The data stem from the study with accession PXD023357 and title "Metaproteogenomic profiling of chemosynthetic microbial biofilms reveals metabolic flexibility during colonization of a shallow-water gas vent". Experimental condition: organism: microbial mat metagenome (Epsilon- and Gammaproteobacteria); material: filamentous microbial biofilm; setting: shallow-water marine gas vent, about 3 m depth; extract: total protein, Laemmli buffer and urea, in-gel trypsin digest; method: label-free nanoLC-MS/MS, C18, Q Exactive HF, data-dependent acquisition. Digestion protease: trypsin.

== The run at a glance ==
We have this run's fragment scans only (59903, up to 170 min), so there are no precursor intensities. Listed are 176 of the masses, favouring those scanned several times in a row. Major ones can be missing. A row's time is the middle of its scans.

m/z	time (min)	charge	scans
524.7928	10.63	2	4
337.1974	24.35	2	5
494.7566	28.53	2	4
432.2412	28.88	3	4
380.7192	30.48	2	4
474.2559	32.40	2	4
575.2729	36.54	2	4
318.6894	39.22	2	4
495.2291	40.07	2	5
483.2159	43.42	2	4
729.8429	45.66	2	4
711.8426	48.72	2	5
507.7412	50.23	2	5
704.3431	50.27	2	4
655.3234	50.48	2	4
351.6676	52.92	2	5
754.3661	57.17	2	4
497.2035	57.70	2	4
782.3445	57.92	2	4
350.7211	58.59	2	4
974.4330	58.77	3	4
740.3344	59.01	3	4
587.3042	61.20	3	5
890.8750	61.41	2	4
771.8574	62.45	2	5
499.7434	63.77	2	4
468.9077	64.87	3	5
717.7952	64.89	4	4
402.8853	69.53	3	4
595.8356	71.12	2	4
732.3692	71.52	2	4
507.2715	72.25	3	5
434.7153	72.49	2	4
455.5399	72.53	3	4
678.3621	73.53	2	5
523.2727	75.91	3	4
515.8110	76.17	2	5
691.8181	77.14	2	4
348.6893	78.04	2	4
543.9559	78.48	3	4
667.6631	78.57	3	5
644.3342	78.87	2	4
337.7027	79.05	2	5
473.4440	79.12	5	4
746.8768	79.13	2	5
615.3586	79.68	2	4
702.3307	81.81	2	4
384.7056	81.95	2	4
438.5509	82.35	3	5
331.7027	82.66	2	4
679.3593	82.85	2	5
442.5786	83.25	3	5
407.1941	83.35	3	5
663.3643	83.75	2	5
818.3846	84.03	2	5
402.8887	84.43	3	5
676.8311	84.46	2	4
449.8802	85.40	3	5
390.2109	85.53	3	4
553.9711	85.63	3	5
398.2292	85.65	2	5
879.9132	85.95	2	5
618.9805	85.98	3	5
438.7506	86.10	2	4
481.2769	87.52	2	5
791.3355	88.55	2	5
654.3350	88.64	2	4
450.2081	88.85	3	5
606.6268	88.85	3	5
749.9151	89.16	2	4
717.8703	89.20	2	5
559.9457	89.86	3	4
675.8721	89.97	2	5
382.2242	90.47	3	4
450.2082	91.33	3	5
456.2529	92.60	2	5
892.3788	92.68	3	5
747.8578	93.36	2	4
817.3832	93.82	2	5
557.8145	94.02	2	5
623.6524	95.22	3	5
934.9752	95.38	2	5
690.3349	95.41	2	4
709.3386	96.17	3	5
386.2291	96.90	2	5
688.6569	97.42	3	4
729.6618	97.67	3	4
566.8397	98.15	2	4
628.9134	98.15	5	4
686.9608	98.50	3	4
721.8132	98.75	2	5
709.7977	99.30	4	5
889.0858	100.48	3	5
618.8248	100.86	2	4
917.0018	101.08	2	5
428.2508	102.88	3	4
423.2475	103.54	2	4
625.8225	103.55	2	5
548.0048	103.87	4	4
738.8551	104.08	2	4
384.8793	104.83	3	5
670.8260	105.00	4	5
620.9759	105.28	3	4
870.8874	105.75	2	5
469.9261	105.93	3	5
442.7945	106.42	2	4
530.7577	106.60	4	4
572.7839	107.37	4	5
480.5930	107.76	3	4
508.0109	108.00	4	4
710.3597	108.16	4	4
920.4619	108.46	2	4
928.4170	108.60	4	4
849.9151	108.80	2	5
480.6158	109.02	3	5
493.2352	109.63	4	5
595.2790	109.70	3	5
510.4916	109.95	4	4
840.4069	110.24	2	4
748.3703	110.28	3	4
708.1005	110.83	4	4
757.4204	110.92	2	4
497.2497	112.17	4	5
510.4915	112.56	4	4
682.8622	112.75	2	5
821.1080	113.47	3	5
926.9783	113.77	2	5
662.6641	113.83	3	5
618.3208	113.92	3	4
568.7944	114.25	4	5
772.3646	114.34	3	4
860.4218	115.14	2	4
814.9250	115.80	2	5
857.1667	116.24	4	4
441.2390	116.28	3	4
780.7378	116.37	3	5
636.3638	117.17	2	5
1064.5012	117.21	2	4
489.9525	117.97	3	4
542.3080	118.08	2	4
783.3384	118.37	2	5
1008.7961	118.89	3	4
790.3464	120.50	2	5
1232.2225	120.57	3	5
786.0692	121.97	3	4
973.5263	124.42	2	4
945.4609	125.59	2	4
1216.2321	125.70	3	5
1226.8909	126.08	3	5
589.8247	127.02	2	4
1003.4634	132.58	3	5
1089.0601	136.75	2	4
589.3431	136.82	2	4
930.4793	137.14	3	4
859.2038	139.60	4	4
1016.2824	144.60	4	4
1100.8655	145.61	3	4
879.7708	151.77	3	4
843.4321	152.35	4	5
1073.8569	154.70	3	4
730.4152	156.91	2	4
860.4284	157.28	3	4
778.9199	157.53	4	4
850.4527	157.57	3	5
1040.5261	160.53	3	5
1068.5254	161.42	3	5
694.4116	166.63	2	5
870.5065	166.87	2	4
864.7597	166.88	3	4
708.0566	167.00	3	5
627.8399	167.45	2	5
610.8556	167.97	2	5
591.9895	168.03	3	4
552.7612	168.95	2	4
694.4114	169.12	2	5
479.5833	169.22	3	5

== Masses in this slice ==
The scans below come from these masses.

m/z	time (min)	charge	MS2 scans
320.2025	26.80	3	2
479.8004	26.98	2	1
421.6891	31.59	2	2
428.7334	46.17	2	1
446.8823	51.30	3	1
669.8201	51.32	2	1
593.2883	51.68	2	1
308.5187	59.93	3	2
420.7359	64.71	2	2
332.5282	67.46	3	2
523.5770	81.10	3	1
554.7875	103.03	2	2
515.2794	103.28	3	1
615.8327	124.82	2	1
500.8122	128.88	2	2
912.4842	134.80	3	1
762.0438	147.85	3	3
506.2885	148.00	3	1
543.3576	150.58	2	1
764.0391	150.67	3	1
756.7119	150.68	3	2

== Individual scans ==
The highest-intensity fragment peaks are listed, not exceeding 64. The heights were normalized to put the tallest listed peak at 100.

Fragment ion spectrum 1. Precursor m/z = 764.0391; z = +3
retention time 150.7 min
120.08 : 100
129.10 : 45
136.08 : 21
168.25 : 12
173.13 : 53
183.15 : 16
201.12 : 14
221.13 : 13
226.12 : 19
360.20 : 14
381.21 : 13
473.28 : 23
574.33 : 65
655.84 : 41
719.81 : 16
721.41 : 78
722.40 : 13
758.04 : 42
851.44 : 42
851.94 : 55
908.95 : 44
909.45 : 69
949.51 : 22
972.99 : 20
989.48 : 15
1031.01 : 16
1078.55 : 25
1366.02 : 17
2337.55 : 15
ID: ETDKDFLMPIEDIFTIQGR with a sodium ion in place of a proton (+21.982 Da); the site is not settled (90%)
Annotated peaks: 120.08 imm F, 909.45 y15++ 13C, 574.33 y5, 851.94 y14++ 13C, 908.95 y15++, 851.44 y14++, 758.04 precursor-H2O+++, 655.84 y11++, 473.28 y4, 949.51 y8, 972.99 y16++, 719.81 b12-H2O++, 360.20 y3

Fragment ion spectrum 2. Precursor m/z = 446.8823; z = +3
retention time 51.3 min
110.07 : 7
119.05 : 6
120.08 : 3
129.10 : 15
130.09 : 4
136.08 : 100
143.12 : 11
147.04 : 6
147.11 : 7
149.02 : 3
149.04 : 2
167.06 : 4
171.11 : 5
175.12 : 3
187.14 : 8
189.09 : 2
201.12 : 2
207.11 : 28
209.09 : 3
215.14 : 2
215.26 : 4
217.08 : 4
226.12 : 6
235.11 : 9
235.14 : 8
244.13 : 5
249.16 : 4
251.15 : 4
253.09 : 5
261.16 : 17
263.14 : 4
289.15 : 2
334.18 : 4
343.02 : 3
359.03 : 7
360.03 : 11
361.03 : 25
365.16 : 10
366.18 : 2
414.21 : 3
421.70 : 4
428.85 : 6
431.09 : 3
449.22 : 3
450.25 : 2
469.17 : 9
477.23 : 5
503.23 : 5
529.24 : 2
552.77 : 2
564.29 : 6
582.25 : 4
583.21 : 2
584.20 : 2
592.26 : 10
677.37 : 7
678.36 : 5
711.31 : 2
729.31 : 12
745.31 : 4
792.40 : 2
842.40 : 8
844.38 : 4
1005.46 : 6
ID: YAVYLHDTDNK (99%)
Annotated peaks: 136.08 imm Y, 207.11 a2, 261.16 y2, 129.10 y1-H2O, 729.31 y6, 143.12 int AV-CO, 592.26 y5, 365.16 y6++, 235.11 b2, 469.17 int HDTD, 235.14 int VY-CO, 842.40 y7, 147.11 y1, 110.07 imm H, 1005.46 y8, 253.09 int HD, 503.23 y8++, 171.11 int AV, 477.23 y4, 244.13 y2-NH3, 334.18 b3, 217.08 int DT, 130.09 y1-NH3, 263.14 int VY, 421.70 y7++, 251.15 int LH, 414.21 int YLH, 529.24 int YLHD, 552.77 y9++, 189.09 int DT-CO, 366.18 int LHD, 711.31 y6-H2O

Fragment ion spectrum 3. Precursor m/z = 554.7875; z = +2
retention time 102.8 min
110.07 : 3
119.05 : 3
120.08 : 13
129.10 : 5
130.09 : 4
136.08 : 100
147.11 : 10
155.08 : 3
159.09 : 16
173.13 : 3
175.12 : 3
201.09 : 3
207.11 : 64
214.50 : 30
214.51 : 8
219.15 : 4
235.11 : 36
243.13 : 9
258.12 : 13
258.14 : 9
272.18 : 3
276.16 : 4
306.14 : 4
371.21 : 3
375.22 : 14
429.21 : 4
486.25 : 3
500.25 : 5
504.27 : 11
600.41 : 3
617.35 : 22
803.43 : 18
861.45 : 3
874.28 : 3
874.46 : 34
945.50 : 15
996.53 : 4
ID: YAAWLEVEK (99%)
Annotated peaks: 136.08 imm Y, 207.11 a2, 235.11 b2, 874.46 y7, 617.35 y5, 803.43 y6, 159.09 imm W, 945.50 y8, 375.22 y3, 258.12 int AW, 504.27 y4, 147.11 y1, 243.13 int LE, 258.14 y2-H2O, 129.10 y1-H2O, 500.25 int AWLE, 276.16 y2, 130.09 y1-NH3, 429.21 int WLE, 306.14 b3, 371.21 int AWL, 486.25 y4-H2O

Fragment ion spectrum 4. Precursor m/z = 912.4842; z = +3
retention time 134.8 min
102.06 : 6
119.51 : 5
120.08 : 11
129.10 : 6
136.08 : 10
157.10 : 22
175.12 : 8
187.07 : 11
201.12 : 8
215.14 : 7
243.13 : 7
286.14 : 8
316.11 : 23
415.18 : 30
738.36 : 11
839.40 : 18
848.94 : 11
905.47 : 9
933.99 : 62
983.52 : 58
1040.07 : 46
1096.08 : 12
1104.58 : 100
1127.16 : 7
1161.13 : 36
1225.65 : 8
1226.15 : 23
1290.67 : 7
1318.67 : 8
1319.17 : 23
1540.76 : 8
ID: VGEEIEIVGIRPTTTTTVTGVEMFR (99%)
Annotated peaks: 1104.58 y20++, 933.99 y17++, 983.52 y18++, 1040.07 y19++, 1161.13 y21++, 415.18 b4, 1319.17 y24++ 13C, 316.11 int GEE, 157.10 b2, 839.40 y7, 1096.08 y20-NH3++, 848.94 y15++, 738.36 y6, 187.07 int GE, 120.08 imm F, 905.47 y16++, 201.12 int TV, 175.12 y1, 1225.65 y22++, 286.14 b3, 1540.76 y14, 1318.67 y24++, 243.13 int EI, 215.14 int EI-CO, 129.10 a2, 102.06 imm E

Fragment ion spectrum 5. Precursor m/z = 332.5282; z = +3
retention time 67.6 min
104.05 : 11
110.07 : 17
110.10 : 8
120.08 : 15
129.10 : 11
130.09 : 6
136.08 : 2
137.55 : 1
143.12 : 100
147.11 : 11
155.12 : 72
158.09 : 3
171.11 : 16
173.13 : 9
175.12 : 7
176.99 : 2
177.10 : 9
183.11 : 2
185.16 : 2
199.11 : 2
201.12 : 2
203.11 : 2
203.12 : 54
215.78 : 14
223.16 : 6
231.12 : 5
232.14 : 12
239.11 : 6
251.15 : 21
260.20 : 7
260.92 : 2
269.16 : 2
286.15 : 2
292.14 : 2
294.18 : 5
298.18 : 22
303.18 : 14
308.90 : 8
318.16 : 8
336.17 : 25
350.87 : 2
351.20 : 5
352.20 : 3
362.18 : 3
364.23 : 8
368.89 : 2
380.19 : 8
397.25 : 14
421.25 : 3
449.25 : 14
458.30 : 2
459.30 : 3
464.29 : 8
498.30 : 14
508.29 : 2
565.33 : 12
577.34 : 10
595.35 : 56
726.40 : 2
ID: GLVMPTHIK (99%)
Annotated peaks: 143.12 a2, 595.35 y5, 203.12 int VM-CO, 336.17 int PTH, 298.18 y5++, 251.15 int HI, 110.07 imm H, 171.11 b2, 397.25 y3, 498.30 y4, 449.25 int PTHI, 104.05 imm M, 129.10 y1-H2O, 147.11 y1, 577.34 y5-H2O, 318.16 int PTH-H2O, 260.20 y2, 223.16 int HI-CO, 130.09 y1-NH3, 239.11 int TH, 231.12 int VM, 352.20 int THI, 726.40 y6, 199.11 int PT

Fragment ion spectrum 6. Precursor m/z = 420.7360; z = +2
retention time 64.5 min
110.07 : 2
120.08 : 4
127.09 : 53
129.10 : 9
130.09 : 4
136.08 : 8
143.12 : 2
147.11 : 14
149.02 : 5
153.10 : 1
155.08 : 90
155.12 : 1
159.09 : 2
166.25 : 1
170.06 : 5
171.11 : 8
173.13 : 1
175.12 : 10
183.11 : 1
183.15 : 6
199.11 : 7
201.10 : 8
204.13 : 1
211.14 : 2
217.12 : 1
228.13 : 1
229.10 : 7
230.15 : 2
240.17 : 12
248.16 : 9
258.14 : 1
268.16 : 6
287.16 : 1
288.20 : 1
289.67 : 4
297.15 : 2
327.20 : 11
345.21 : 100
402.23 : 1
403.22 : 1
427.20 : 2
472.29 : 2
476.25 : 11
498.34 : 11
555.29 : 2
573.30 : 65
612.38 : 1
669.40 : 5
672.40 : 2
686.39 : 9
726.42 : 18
ID: GPIPMPTK (99%)
Annotated peaks: 345.21 y3, 155.08 b2, 573.30 y5, 127.09 a2, 147.11 y1, 240.17 a3, 327.20 y3-H2O, 476.25 y4, 686.39 y6, 248.16 y2, 129.10 y1-H2O, 171.11 int PT-CO, 201.10 int PM-CO, 229.10 int PM, 199.11 int PT, 183.15 int PI-CO, 268.16 b3, 130.09 y1-NH3, 230.15 y2-H2O, 211.14 int PI, 427.20 int PMPT, 555.29 y5-H2O, 287.16 y5++

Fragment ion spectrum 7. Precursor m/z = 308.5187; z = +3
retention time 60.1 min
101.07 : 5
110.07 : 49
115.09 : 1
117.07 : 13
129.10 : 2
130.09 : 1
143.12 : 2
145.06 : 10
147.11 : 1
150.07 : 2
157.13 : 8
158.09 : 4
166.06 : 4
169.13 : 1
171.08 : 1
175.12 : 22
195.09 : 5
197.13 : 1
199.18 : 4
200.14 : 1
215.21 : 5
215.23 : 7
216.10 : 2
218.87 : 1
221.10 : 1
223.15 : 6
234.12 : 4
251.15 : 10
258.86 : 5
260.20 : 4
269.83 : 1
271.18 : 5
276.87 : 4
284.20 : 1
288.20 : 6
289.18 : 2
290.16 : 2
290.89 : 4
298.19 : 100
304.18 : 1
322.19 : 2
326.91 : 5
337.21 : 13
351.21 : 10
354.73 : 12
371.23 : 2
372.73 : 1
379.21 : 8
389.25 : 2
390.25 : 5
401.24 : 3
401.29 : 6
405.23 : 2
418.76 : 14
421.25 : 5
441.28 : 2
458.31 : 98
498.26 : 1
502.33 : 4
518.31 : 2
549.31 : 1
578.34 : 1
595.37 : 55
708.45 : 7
ID: SGALHGLLR (99%)
Annotated peaks: 298.19 y5++, 458.31 y4, 595.37 y5, 110.07 imm H, 175.12 y1, 418.76 y8++, 117.07 a2, 354.73 y6++, 145.06 b2, 251.15 int LH, 379.21 int GALH, 708.45 y6, 288.20 y2, 223.15 int LH-CO, 401.29 y3, 390.25 y7++, 195.09 int HG, 421.25 int LHGL, 271.18 y2-NH3, 158.09 y1-NH3, 322.19 int ALH, 441.28 y4-NH3, 216.10 b3, 578.34 y5-NH3, 284.20 int GLL

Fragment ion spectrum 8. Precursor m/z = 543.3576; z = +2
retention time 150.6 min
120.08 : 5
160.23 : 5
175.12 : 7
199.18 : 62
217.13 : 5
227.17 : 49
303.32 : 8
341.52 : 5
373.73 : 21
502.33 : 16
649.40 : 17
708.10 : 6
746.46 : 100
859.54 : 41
ID: IILPFTLLR (95%)
Annotated peaks: 746.46 y6, 199.18 a2, 227.17 b2, 859.54 y7, 373.73 y6++, 649.40 y5, 502.33 y4, 175.12 y1, 120.08 imm F

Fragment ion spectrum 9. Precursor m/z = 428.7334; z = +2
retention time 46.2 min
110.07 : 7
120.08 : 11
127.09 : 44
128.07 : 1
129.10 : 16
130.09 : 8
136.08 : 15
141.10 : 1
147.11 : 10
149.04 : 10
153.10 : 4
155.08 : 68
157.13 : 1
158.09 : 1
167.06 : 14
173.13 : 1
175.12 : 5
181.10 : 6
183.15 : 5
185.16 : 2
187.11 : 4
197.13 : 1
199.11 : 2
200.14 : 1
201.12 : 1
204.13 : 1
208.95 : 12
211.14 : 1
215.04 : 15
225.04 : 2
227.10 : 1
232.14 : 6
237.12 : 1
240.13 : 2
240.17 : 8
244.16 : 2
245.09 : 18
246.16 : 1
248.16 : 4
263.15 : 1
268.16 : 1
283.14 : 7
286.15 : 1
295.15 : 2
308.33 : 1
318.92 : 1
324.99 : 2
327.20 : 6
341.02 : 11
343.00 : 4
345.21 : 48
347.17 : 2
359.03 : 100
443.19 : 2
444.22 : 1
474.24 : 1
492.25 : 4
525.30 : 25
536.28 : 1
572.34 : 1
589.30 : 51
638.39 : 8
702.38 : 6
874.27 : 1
Against scan 6, this peptide measures about 15.99 Da heavier. Shared peaks include scan 6's b2, b3, y1, y2 and y3. Shifted by that mass, divided by the ion's charge: scan 6's y4 to 492.25, y5 to 589.30, y5++ to 295.15, y6 to 702.38.
ID: GPIPM[+15.9949]PTK (99%)
Annotated peaks: 155.08 b2, 589.30 y5, 345.21 y3, 127.09 a2, 525.30 y5-CH4SO, 245.09 int PM[+15.9949], 129.10 y1-H2O, 147.11 y1, 638.39 y6-CH4SO, 240.17 a3, 130.09 y1-NH3, 327.20 y3-H2O, 702.38 y6, 181.10 int PT-H2O, 183.15 int PI-CO, 248.16 y2, 492.25 y4, 199.11 int PT, 443.19 int PM[+15.9949]PT, 295.15 y5++, 268.16 b3, 211.14 int PI, 474.24 y4-H2O, 286.15 y5-H2O++, 263.15 y5-CH4SO++

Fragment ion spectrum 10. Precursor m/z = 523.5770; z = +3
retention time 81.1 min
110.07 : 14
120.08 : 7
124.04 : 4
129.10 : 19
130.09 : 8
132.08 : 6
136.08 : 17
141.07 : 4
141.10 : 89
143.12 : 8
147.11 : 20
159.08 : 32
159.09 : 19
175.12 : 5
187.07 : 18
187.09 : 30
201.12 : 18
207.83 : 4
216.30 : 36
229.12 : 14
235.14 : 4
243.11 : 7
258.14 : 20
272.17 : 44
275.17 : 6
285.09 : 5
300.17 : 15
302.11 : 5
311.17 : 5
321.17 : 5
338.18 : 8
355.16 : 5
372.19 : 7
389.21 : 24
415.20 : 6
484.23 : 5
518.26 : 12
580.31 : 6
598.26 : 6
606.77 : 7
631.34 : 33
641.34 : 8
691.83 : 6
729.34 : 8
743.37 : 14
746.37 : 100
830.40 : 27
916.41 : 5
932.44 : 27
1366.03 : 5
ID: GEGIMNHSYLEYR (99%)
Annotated peaks: 159.08 a2, 830.40 y6, 187.07 b2, 136.08 imm Y, 110.07 imm H, 743.37 y5, 338.18 y2, 606.77 y9++, 372.19 y5++, 691.83 y11++, 580.31 y4, 598.26 y9-NH3++, 175.12 y1, 484.23 y7++

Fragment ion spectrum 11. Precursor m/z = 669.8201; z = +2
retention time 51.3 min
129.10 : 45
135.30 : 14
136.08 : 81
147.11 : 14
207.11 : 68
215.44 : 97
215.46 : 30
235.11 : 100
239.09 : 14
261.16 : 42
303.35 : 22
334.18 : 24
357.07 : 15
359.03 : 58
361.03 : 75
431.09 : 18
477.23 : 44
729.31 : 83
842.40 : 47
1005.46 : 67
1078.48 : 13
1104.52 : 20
The same neutral mass as scan 2, in a different charge state and at about the same time. The peaks in common include scan 2's b2, b3, y1, y2, y4, y6, y7 and y8.
ID: YAVYLHDTDNK (99%)
Annotated peaks: 235.11 b2, 729.31 y6, 136.08 imm Y, 207.11 a2, 1005.46 y8, 842.40 y7, 129.10 y1-H2O, 477.23 y4, 261.16 y2, 334.18 b3, 1104.52 y9, 147.11 y1, 1078.48 b9

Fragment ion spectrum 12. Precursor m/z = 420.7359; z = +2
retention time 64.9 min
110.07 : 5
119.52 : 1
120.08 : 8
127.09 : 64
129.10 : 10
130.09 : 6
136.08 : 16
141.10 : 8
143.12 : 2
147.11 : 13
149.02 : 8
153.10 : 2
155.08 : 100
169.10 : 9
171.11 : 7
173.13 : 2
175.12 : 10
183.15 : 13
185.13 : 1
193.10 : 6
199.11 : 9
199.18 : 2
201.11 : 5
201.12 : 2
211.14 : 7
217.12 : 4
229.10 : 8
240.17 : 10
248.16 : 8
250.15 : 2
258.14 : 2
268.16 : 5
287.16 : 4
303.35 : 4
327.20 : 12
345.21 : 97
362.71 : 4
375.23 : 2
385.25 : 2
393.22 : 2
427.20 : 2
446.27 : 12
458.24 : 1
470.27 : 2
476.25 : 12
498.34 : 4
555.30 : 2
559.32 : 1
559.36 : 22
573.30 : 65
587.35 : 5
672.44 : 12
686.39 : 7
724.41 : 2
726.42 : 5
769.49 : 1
The same precursor as scan 6 and at about the same time. The peaks in common include that scan's b3, y1, y2, y3, y4, y5, y5++ and y6.
ID: GPIPMPTK (99%)
Annotated peaks: 155.08 b2, 345.21 y3, 573.30 y5, 127.09 a2, 183.15 int PI-CO, 147.11 y1, 327.20 y3-H2O, 476.25 y4, 240.17 a3, 129.10 y1-H2O, 199.11 int PT, 229.10 int PM, 248.16 y2, 171.11 int PT-CO, 686.39 y6, 211.14 int PI, 130.09 y1-NH3, 201.11 int PM-CO, 268.16 b3, 287.16 y5++, 555.30 y5-H2O, 250.15 b3-H2O, 427.20 int PMPT, 458.24 y4-H2O

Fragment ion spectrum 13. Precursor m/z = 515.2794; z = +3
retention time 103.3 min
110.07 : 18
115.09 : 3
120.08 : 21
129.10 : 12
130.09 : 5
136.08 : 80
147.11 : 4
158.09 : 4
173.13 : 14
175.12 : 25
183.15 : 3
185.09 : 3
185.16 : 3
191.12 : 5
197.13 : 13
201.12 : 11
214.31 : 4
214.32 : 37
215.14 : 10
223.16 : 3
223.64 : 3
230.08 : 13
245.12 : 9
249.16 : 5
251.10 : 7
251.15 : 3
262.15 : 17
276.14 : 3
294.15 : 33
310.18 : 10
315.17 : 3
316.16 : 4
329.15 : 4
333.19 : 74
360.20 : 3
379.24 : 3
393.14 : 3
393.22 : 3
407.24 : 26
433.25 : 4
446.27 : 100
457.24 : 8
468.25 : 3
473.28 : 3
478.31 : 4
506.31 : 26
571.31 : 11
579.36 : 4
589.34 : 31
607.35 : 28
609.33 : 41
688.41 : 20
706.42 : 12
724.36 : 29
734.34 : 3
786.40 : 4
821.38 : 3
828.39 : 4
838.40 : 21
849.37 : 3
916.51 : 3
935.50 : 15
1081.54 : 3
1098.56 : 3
ID: GVHIVTVNDYLASR (55%) / GVHLVTVNDYLASR (45%)
The sequence fits with Ile and with Leu.
Annotated peaks under the best match: 446.27 y4, 136.08 imm Y, 333.19 y3, 609.33 y5, 294.15 b3, 589.34 b6-H2O, 724.36 y6, 607.35 b6, 407.24 b4, 506.31 b5, 175.12 y1, 838.40 y7, 688.41 b7-H2O, 110.07 imm H, 262.15 y2, 935.50 b9, 173.13 int VT-CO, 230.08 int ND, 129.10 a2, 706.42 b7, 201.12 int VT, 245.12 y2-NH3, 478.31 a5, 316.16 y3-NH3, 158.09 y1-NH3, 579.36 a6, 329.15 int VND, 276.14 b3-H2O, 251.15 int HI, 1098.56 b10, 223.16 int HI-CO, 468.25 b9++, 315.17 y3-H2O, 379.24 a4, 821.38 y7-NH3, 393.14 int NDY, 223.64 y4++

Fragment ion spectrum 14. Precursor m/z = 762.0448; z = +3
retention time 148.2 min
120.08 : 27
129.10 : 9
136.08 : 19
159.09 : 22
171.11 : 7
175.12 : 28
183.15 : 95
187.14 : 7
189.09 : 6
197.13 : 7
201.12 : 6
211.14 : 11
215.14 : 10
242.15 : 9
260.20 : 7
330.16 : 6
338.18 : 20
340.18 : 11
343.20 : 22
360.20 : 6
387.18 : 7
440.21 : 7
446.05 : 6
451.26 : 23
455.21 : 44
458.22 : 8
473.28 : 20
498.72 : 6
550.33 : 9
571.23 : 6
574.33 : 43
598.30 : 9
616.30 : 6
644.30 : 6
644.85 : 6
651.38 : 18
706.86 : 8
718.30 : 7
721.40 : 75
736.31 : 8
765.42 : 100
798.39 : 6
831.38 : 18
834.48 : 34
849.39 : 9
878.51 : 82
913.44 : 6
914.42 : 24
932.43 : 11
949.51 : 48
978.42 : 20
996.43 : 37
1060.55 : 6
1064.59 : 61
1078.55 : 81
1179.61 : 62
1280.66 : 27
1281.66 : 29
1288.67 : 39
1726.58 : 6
Relative to scan 1, the neutral mass is about 5.98 Da lighter. Recurring here: that scan's y3, y4, y5 and y8.
ID: ETDKDFLM[+15.9949]PIEDIFTIQGR (99%)
Annotated peaks: 1078.55 y9, 721.40 y6, 949.51 y8, 455.21 int PIED, 574.33 y5, 996.43 b8, 834.48 y7, 175.12 y1, 120.08 imm F, 343.20 int TIQ, 473.28 y4, 978.42 b8-H2O, 831.38 b7-H2O, 932.43 b8-CH4SO, 340.18 int PIE, 849.39 b7, 736.31 b6, 718.30 b6-H2O, 498.72 b8++, 1060.55 y9-H2O, 360.20 y3, 571.23 b5-H2O, 644.85 y11++

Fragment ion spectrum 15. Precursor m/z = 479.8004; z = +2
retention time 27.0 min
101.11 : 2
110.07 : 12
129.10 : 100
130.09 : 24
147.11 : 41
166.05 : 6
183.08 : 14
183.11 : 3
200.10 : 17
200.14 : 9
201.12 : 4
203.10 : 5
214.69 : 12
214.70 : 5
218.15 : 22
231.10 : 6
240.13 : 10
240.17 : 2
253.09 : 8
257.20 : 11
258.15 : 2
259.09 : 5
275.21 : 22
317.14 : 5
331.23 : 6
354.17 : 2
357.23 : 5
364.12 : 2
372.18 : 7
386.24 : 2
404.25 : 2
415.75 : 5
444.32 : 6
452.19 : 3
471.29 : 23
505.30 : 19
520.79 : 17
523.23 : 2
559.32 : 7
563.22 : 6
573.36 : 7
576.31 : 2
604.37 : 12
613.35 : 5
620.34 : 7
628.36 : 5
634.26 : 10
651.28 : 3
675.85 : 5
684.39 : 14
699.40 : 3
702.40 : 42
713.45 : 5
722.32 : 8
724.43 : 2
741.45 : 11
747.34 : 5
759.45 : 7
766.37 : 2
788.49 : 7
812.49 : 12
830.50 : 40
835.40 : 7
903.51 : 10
ID: KKEELLAK (99%)
Annotated peaks: 129.10 y1-H2O, 702.40 y6, 147.11 y1, 830.50 y7, 130.09 y1-NH3, 471.29 precursor-NH3++, 218.15 y2, 684.39 y6-H2O, 812.49 b7, 257.20 b2, 741.45 b6, 200.14 y2-H2O, 573.36 y5, 372.18 int EEL, 444.32 y4, 231.10 int EE-CO, 331.23 y3, 628.36 b5, 713.45 a6, 415.75 y7++, 259.09 int EE, 201.12 y2-NH3, 240.17 b2-NH3, 101.11 a1, 386.24 b3, 724.43 b6-NH3, 354.17 int EEL-H2O, 258.15 b4++

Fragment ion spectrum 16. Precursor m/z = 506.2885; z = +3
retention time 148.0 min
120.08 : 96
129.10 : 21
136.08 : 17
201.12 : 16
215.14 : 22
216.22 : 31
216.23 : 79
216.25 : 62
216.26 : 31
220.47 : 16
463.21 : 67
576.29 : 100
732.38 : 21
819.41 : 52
ID: ITLASVLSGVIC[+57.0215]QR (90%)
Annotated peaks: 576.29 y4, 463.21 y3, 819.41 y7, 215.14 b2, 732.38 y6, 201.12 int LS

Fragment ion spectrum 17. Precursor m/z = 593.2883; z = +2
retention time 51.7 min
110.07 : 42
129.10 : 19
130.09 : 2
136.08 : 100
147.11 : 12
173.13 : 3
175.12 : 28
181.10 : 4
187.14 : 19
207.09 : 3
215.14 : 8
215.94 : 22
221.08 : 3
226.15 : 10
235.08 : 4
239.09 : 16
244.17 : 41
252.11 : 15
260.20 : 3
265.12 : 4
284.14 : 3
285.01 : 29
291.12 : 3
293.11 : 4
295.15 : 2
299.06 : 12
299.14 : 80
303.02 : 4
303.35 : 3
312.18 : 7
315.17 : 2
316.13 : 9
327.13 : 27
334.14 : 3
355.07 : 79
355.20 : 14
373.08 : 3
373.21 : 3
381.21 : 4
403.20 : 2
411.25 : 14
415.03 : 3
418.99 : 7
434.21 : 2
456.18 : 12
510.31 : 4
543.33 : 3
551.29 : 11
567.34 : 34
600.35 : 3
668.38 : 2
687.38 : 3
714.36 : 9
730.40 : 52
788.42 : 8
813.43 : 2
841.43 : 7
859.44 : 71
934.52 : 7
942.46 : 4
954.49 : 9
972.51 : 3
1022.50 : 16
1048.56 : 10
ID: YYEYGVVHR (99%)
Annotated peaks: 136.08 imm Y, 299.14 a2, 859.44 y7, 730.40 y6, 110.07 imm H, 567.34 y5, 175.12 y1, 327.13 b2, 1022.50 y8, 411.25 y3, 456.18 b3, 841.43 y7-H2O, 312.18 y2, 265.12 int YE-CO, 510.31 y4, 293.11 int YE, 295.15 y2-NH3
Another precursor seems to contribute: HNSIVYVEPK (2+), giving 147.11 y1, 244.17 y2, 252.11 b2, 373.21 y3, 551.29 b5, 714.36 b6, 934.52 y8, 942.46 b8, 1048.56 y9

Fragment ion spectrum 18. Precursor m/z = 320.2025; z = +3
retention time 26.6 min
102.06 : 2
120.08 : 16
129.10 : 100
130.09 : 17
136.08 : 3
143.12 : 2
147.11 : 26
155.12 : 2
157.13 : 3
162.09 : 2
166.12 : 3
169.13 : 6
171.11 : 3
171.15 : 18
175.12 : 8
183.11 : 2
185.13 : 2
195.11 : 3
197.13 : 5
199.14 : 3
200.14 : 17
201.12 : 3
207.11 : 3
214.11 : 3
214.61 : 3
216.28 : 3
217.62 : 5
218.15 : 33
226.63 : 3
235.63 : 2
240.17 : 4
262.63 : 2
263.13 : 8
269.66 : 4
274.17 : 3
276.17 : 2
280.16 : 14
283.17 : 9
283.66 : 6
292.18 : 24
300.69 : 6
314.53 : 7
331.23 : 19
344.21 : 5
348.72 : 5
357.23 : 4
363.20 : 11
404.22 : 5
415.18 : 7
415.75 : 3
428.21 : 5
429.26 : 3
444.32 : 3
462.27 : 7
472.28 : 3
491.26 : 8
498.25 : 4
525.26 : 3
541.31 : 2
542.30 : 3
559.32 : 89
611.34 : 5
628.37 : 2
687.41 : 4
Same neutral mass as scan 15, in a different charge state and at about the same time. The peaks in common include that scan's b5, y1, y2, y3, y4 and y7++.
ID: KKEELLAK (99%)
Annotated peaks: 129.10 b2++, 218.15 y2, 147.11 y1, 331.23 y3, 200.14 y2-H2O, 130.09 y1-NH3, 314.53 precursor-NH3+++, 611.34 b5-NH3, 240.17 b2-NH3, 498.25 b4-NH3, 444.32 y4, 166.12 y3++, 201.12 y2-NH3, 415.75 y7++, 102.06 imm E, 628.37 b5

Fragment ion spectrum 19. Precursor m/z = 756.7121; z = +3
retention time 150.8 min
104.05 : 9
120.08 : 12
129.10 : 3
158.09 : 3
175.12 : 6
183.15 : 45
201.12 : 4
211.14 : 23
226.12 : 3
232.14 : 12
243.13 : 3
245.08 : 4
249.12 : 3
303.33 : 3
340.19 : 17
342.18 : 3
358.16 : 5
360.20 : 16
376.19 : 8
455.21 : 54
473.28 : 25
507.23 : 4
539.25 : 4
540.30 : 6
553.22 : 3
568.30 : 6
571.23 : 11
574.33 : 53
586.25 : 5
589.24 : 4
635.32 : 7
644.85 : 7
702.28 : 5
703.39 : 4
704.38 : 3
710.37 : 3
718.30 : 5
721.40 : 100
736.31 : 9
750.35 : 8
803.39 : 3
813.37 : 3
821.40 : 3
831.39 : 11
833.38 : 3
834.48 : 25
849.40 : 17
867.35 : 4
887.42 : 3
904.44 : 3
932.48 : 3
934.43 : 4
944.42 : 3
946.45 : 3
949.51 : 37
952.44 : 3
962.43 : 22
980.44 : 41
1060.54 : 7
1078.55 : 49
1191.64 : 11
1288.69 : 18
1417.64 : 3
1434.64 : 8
Relative to scan 14, this peptide measures about 16.00 Da lighter. The peaks in common include scan 14's y3, y4, y5, y6, y7, y8, y9 and y11++. Shifted by that mass: scan 14's b8 to 980.44.
ID: ETDKDFLMPIEDIFTIQGR (99%)
Annotated peaks: 721.40 y6, 455.21 int PIED, 574.33 y5, 1078.55 y9, 183.15 int PI-CO, 980.44 b8, 949.51 y8, 834.48 y7, 473.28 y4, 211.14 int PI, 962.43 b8-H2O, 1288.69 y11, 340.19 int PIE, 849.40 b7, 360.20 y3, 120.08 imm F, 232.14 y2, 1191.64 y10, 831.39 b7-H2O, 571.23 b5-H2O, 736.31 b6, 104.05 imm M, 1434.64 b12, 376.19 int DFL, 1060.54 y9-H2O, 644.85 y11++, 568.30 int PIEDI, 175.12 y1, 358.16 int IED, 718.30 b6-H2O, 589.24 b5, 703.39 y6-H2O, 245.08 int ED, 507.23 int DFLM, 539.25 b9++, 342.18 int LMP, 946.45 b16-NH3++, 821.40 a7, 704.38 y6-NH3, 249.12 int FT, 158.09 y1-NH3, 952.44 a8, 932.48 y8-NH3, 710.37 y12++, 243.13 int IE

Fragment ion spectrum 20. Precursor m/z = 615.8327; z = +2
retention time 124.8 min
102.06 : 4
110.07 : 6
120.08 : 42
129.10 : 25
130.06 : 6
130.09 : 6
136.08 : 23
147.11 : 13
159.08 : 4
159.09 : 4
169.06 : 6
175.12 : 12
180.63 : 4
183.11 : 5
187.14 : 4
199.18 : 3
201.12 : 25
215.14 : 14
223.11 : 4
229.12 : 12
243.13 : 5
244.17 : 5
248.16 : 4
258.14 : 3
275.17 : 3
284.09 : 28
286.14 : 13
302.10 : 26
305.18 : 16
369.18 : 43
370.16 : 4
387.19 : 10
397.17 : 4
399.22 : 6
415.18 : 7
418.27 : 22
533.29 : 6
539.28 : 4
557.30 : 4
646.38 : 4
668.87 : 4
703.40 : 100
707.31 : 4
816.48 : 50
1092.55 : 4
ID: EGDILGLDLGTK (98%)
Annotated peaks: 703.40 y7, 816.48 y8, 284.09 b3-H2O, 302.10 b3, 129.10 y1-H2O, 201.12 int DI-CO, 418.27 y4, 305.18 y3, 286.14 int GDI, 147.11 y1, 229.12 int DI, 387.19 a4, 415.18 b4, 533.29 y5, 169.06 b2-H2O, 399.22 int GDIL, 130.09 y1-NH3, 248.16 y2, 397.17 b4-H2O, 646.38 y6, 159.08 a2, 102.06 a1

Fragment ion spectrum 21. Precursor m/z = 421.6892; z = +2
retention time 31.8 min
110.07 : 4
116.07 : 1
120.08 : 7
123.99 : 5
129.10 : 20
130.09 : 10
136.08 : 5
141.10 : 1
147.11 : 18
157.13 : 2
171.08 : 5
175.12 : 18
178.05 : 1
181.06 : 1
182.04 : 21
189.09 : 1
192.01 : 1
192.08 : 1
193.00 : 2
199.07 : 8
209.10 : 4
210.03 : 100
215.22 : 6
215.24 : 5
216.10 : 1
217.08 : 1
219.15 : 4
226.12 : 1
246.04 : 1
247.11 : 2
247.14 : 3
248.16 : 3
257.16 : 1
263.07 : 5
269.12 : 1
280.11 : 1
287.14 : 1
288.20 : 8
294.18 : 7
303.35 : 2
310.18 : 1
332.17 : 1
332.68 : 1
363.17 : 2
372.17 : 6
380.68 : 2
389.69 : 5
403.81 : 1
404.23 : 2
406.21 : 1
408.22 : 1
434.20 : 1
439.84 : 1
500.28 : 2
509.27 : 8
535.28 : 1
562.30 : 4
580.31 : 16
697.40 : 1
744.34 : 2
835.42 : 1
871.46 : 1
ID: DM[+15.9949]ATNFK (90%)
Annotated peaks: 129.10 y1-H2O, 147.11 y1, 580.31 y5, 130.09 y1-NH3, 509.27 y4, 199.07 b2-CH4SO, 120.08 imm F, 294.18 y2, 389.69 precursor-CH4SO++, 263.07 b2, 562.30 y5-H2O, 363.17 int TNF, 434.20 int ATNF, 287.14 int ATN, 408.22 y3, 269.12 int ATN-H2O

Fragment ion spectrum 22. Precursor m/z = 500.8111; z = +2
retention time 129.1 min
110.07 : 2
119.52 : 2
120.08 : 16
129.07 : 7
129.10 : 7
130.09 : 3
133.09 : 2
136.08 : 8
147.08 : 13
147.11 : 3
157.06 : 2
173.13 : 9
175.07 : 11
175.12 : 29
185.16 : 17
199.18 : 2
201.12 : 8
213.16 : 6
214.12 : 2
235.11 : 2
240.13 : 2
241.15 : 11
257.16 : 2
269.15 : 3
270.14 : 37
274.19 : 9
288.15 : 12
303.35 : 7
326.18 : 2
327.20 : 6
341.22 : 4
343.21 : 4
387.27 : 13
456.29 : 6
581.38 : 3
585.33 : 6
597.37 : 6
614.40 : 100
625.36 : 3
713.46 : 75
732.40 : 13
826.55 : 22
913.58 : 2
ID: SSLVNLLVR (99%)
Annotated peaks: 614.40 y5, 713.46 y6, 270.14 b3-H2O, 175.12 y1, 826.55 y7, 185.16 int LV-CO, 387.27 y3, 147.08 a2, 288.15 b3, 175.07 b2, 173.13 int SL-CO, 274.19 y2, 201.12 int SL, 597.37 y5-NH3, 213.16 int LV, 327.20 int LVN, 341.22 int NLL, 157.06 b2-H2O, 913.58 y8, 257.16 y2-NH3, 214.12 int VN

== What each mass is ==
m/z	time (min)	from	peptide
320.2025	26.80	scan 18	KKEELLAK
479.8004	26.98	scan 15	KKEELLAK
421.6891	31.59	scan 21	DM[+15.9949]ATNFK
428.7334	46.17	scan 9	GPIPM[+15.9949]PTK
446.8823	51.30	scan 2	YAVYLHDTDNK
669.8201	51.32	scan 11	YAVYLHDTDNK
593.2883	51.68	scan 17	YYEYGVVHR
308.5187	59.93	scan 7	SGALHGLLR
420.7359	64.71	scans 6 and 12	GPIPMPTK
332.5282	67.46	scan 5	GLVMPTHIK
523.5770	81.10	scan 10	GEGIMNHSYLEYR
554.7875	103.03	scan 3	YAAWLEVEK
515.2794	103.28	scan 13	GVHIVTVNDYLASR (I or L uncertain)
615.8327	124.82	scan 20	EGDILGLDLGTK
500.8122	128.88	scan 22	SSLVNLLVR
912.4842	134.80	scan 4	VGEEIEIVGIRPTTTTTVTGVEMFR
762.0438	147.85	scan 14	ETDKDFLM[+15.9949]PIEDIFTIQGR
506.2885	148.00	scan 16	ITLASVLSGVIC[+57.0215]QR
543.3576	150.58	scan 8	IILPFTLLR
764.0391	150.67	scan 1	ETDKDFLMPIEDIFTIQGR, carrying a sodium ion in place of a proton (+21.982 Da) at an undetermined site
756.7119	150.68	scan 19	ETDKDFLMPIEDIFTIQGR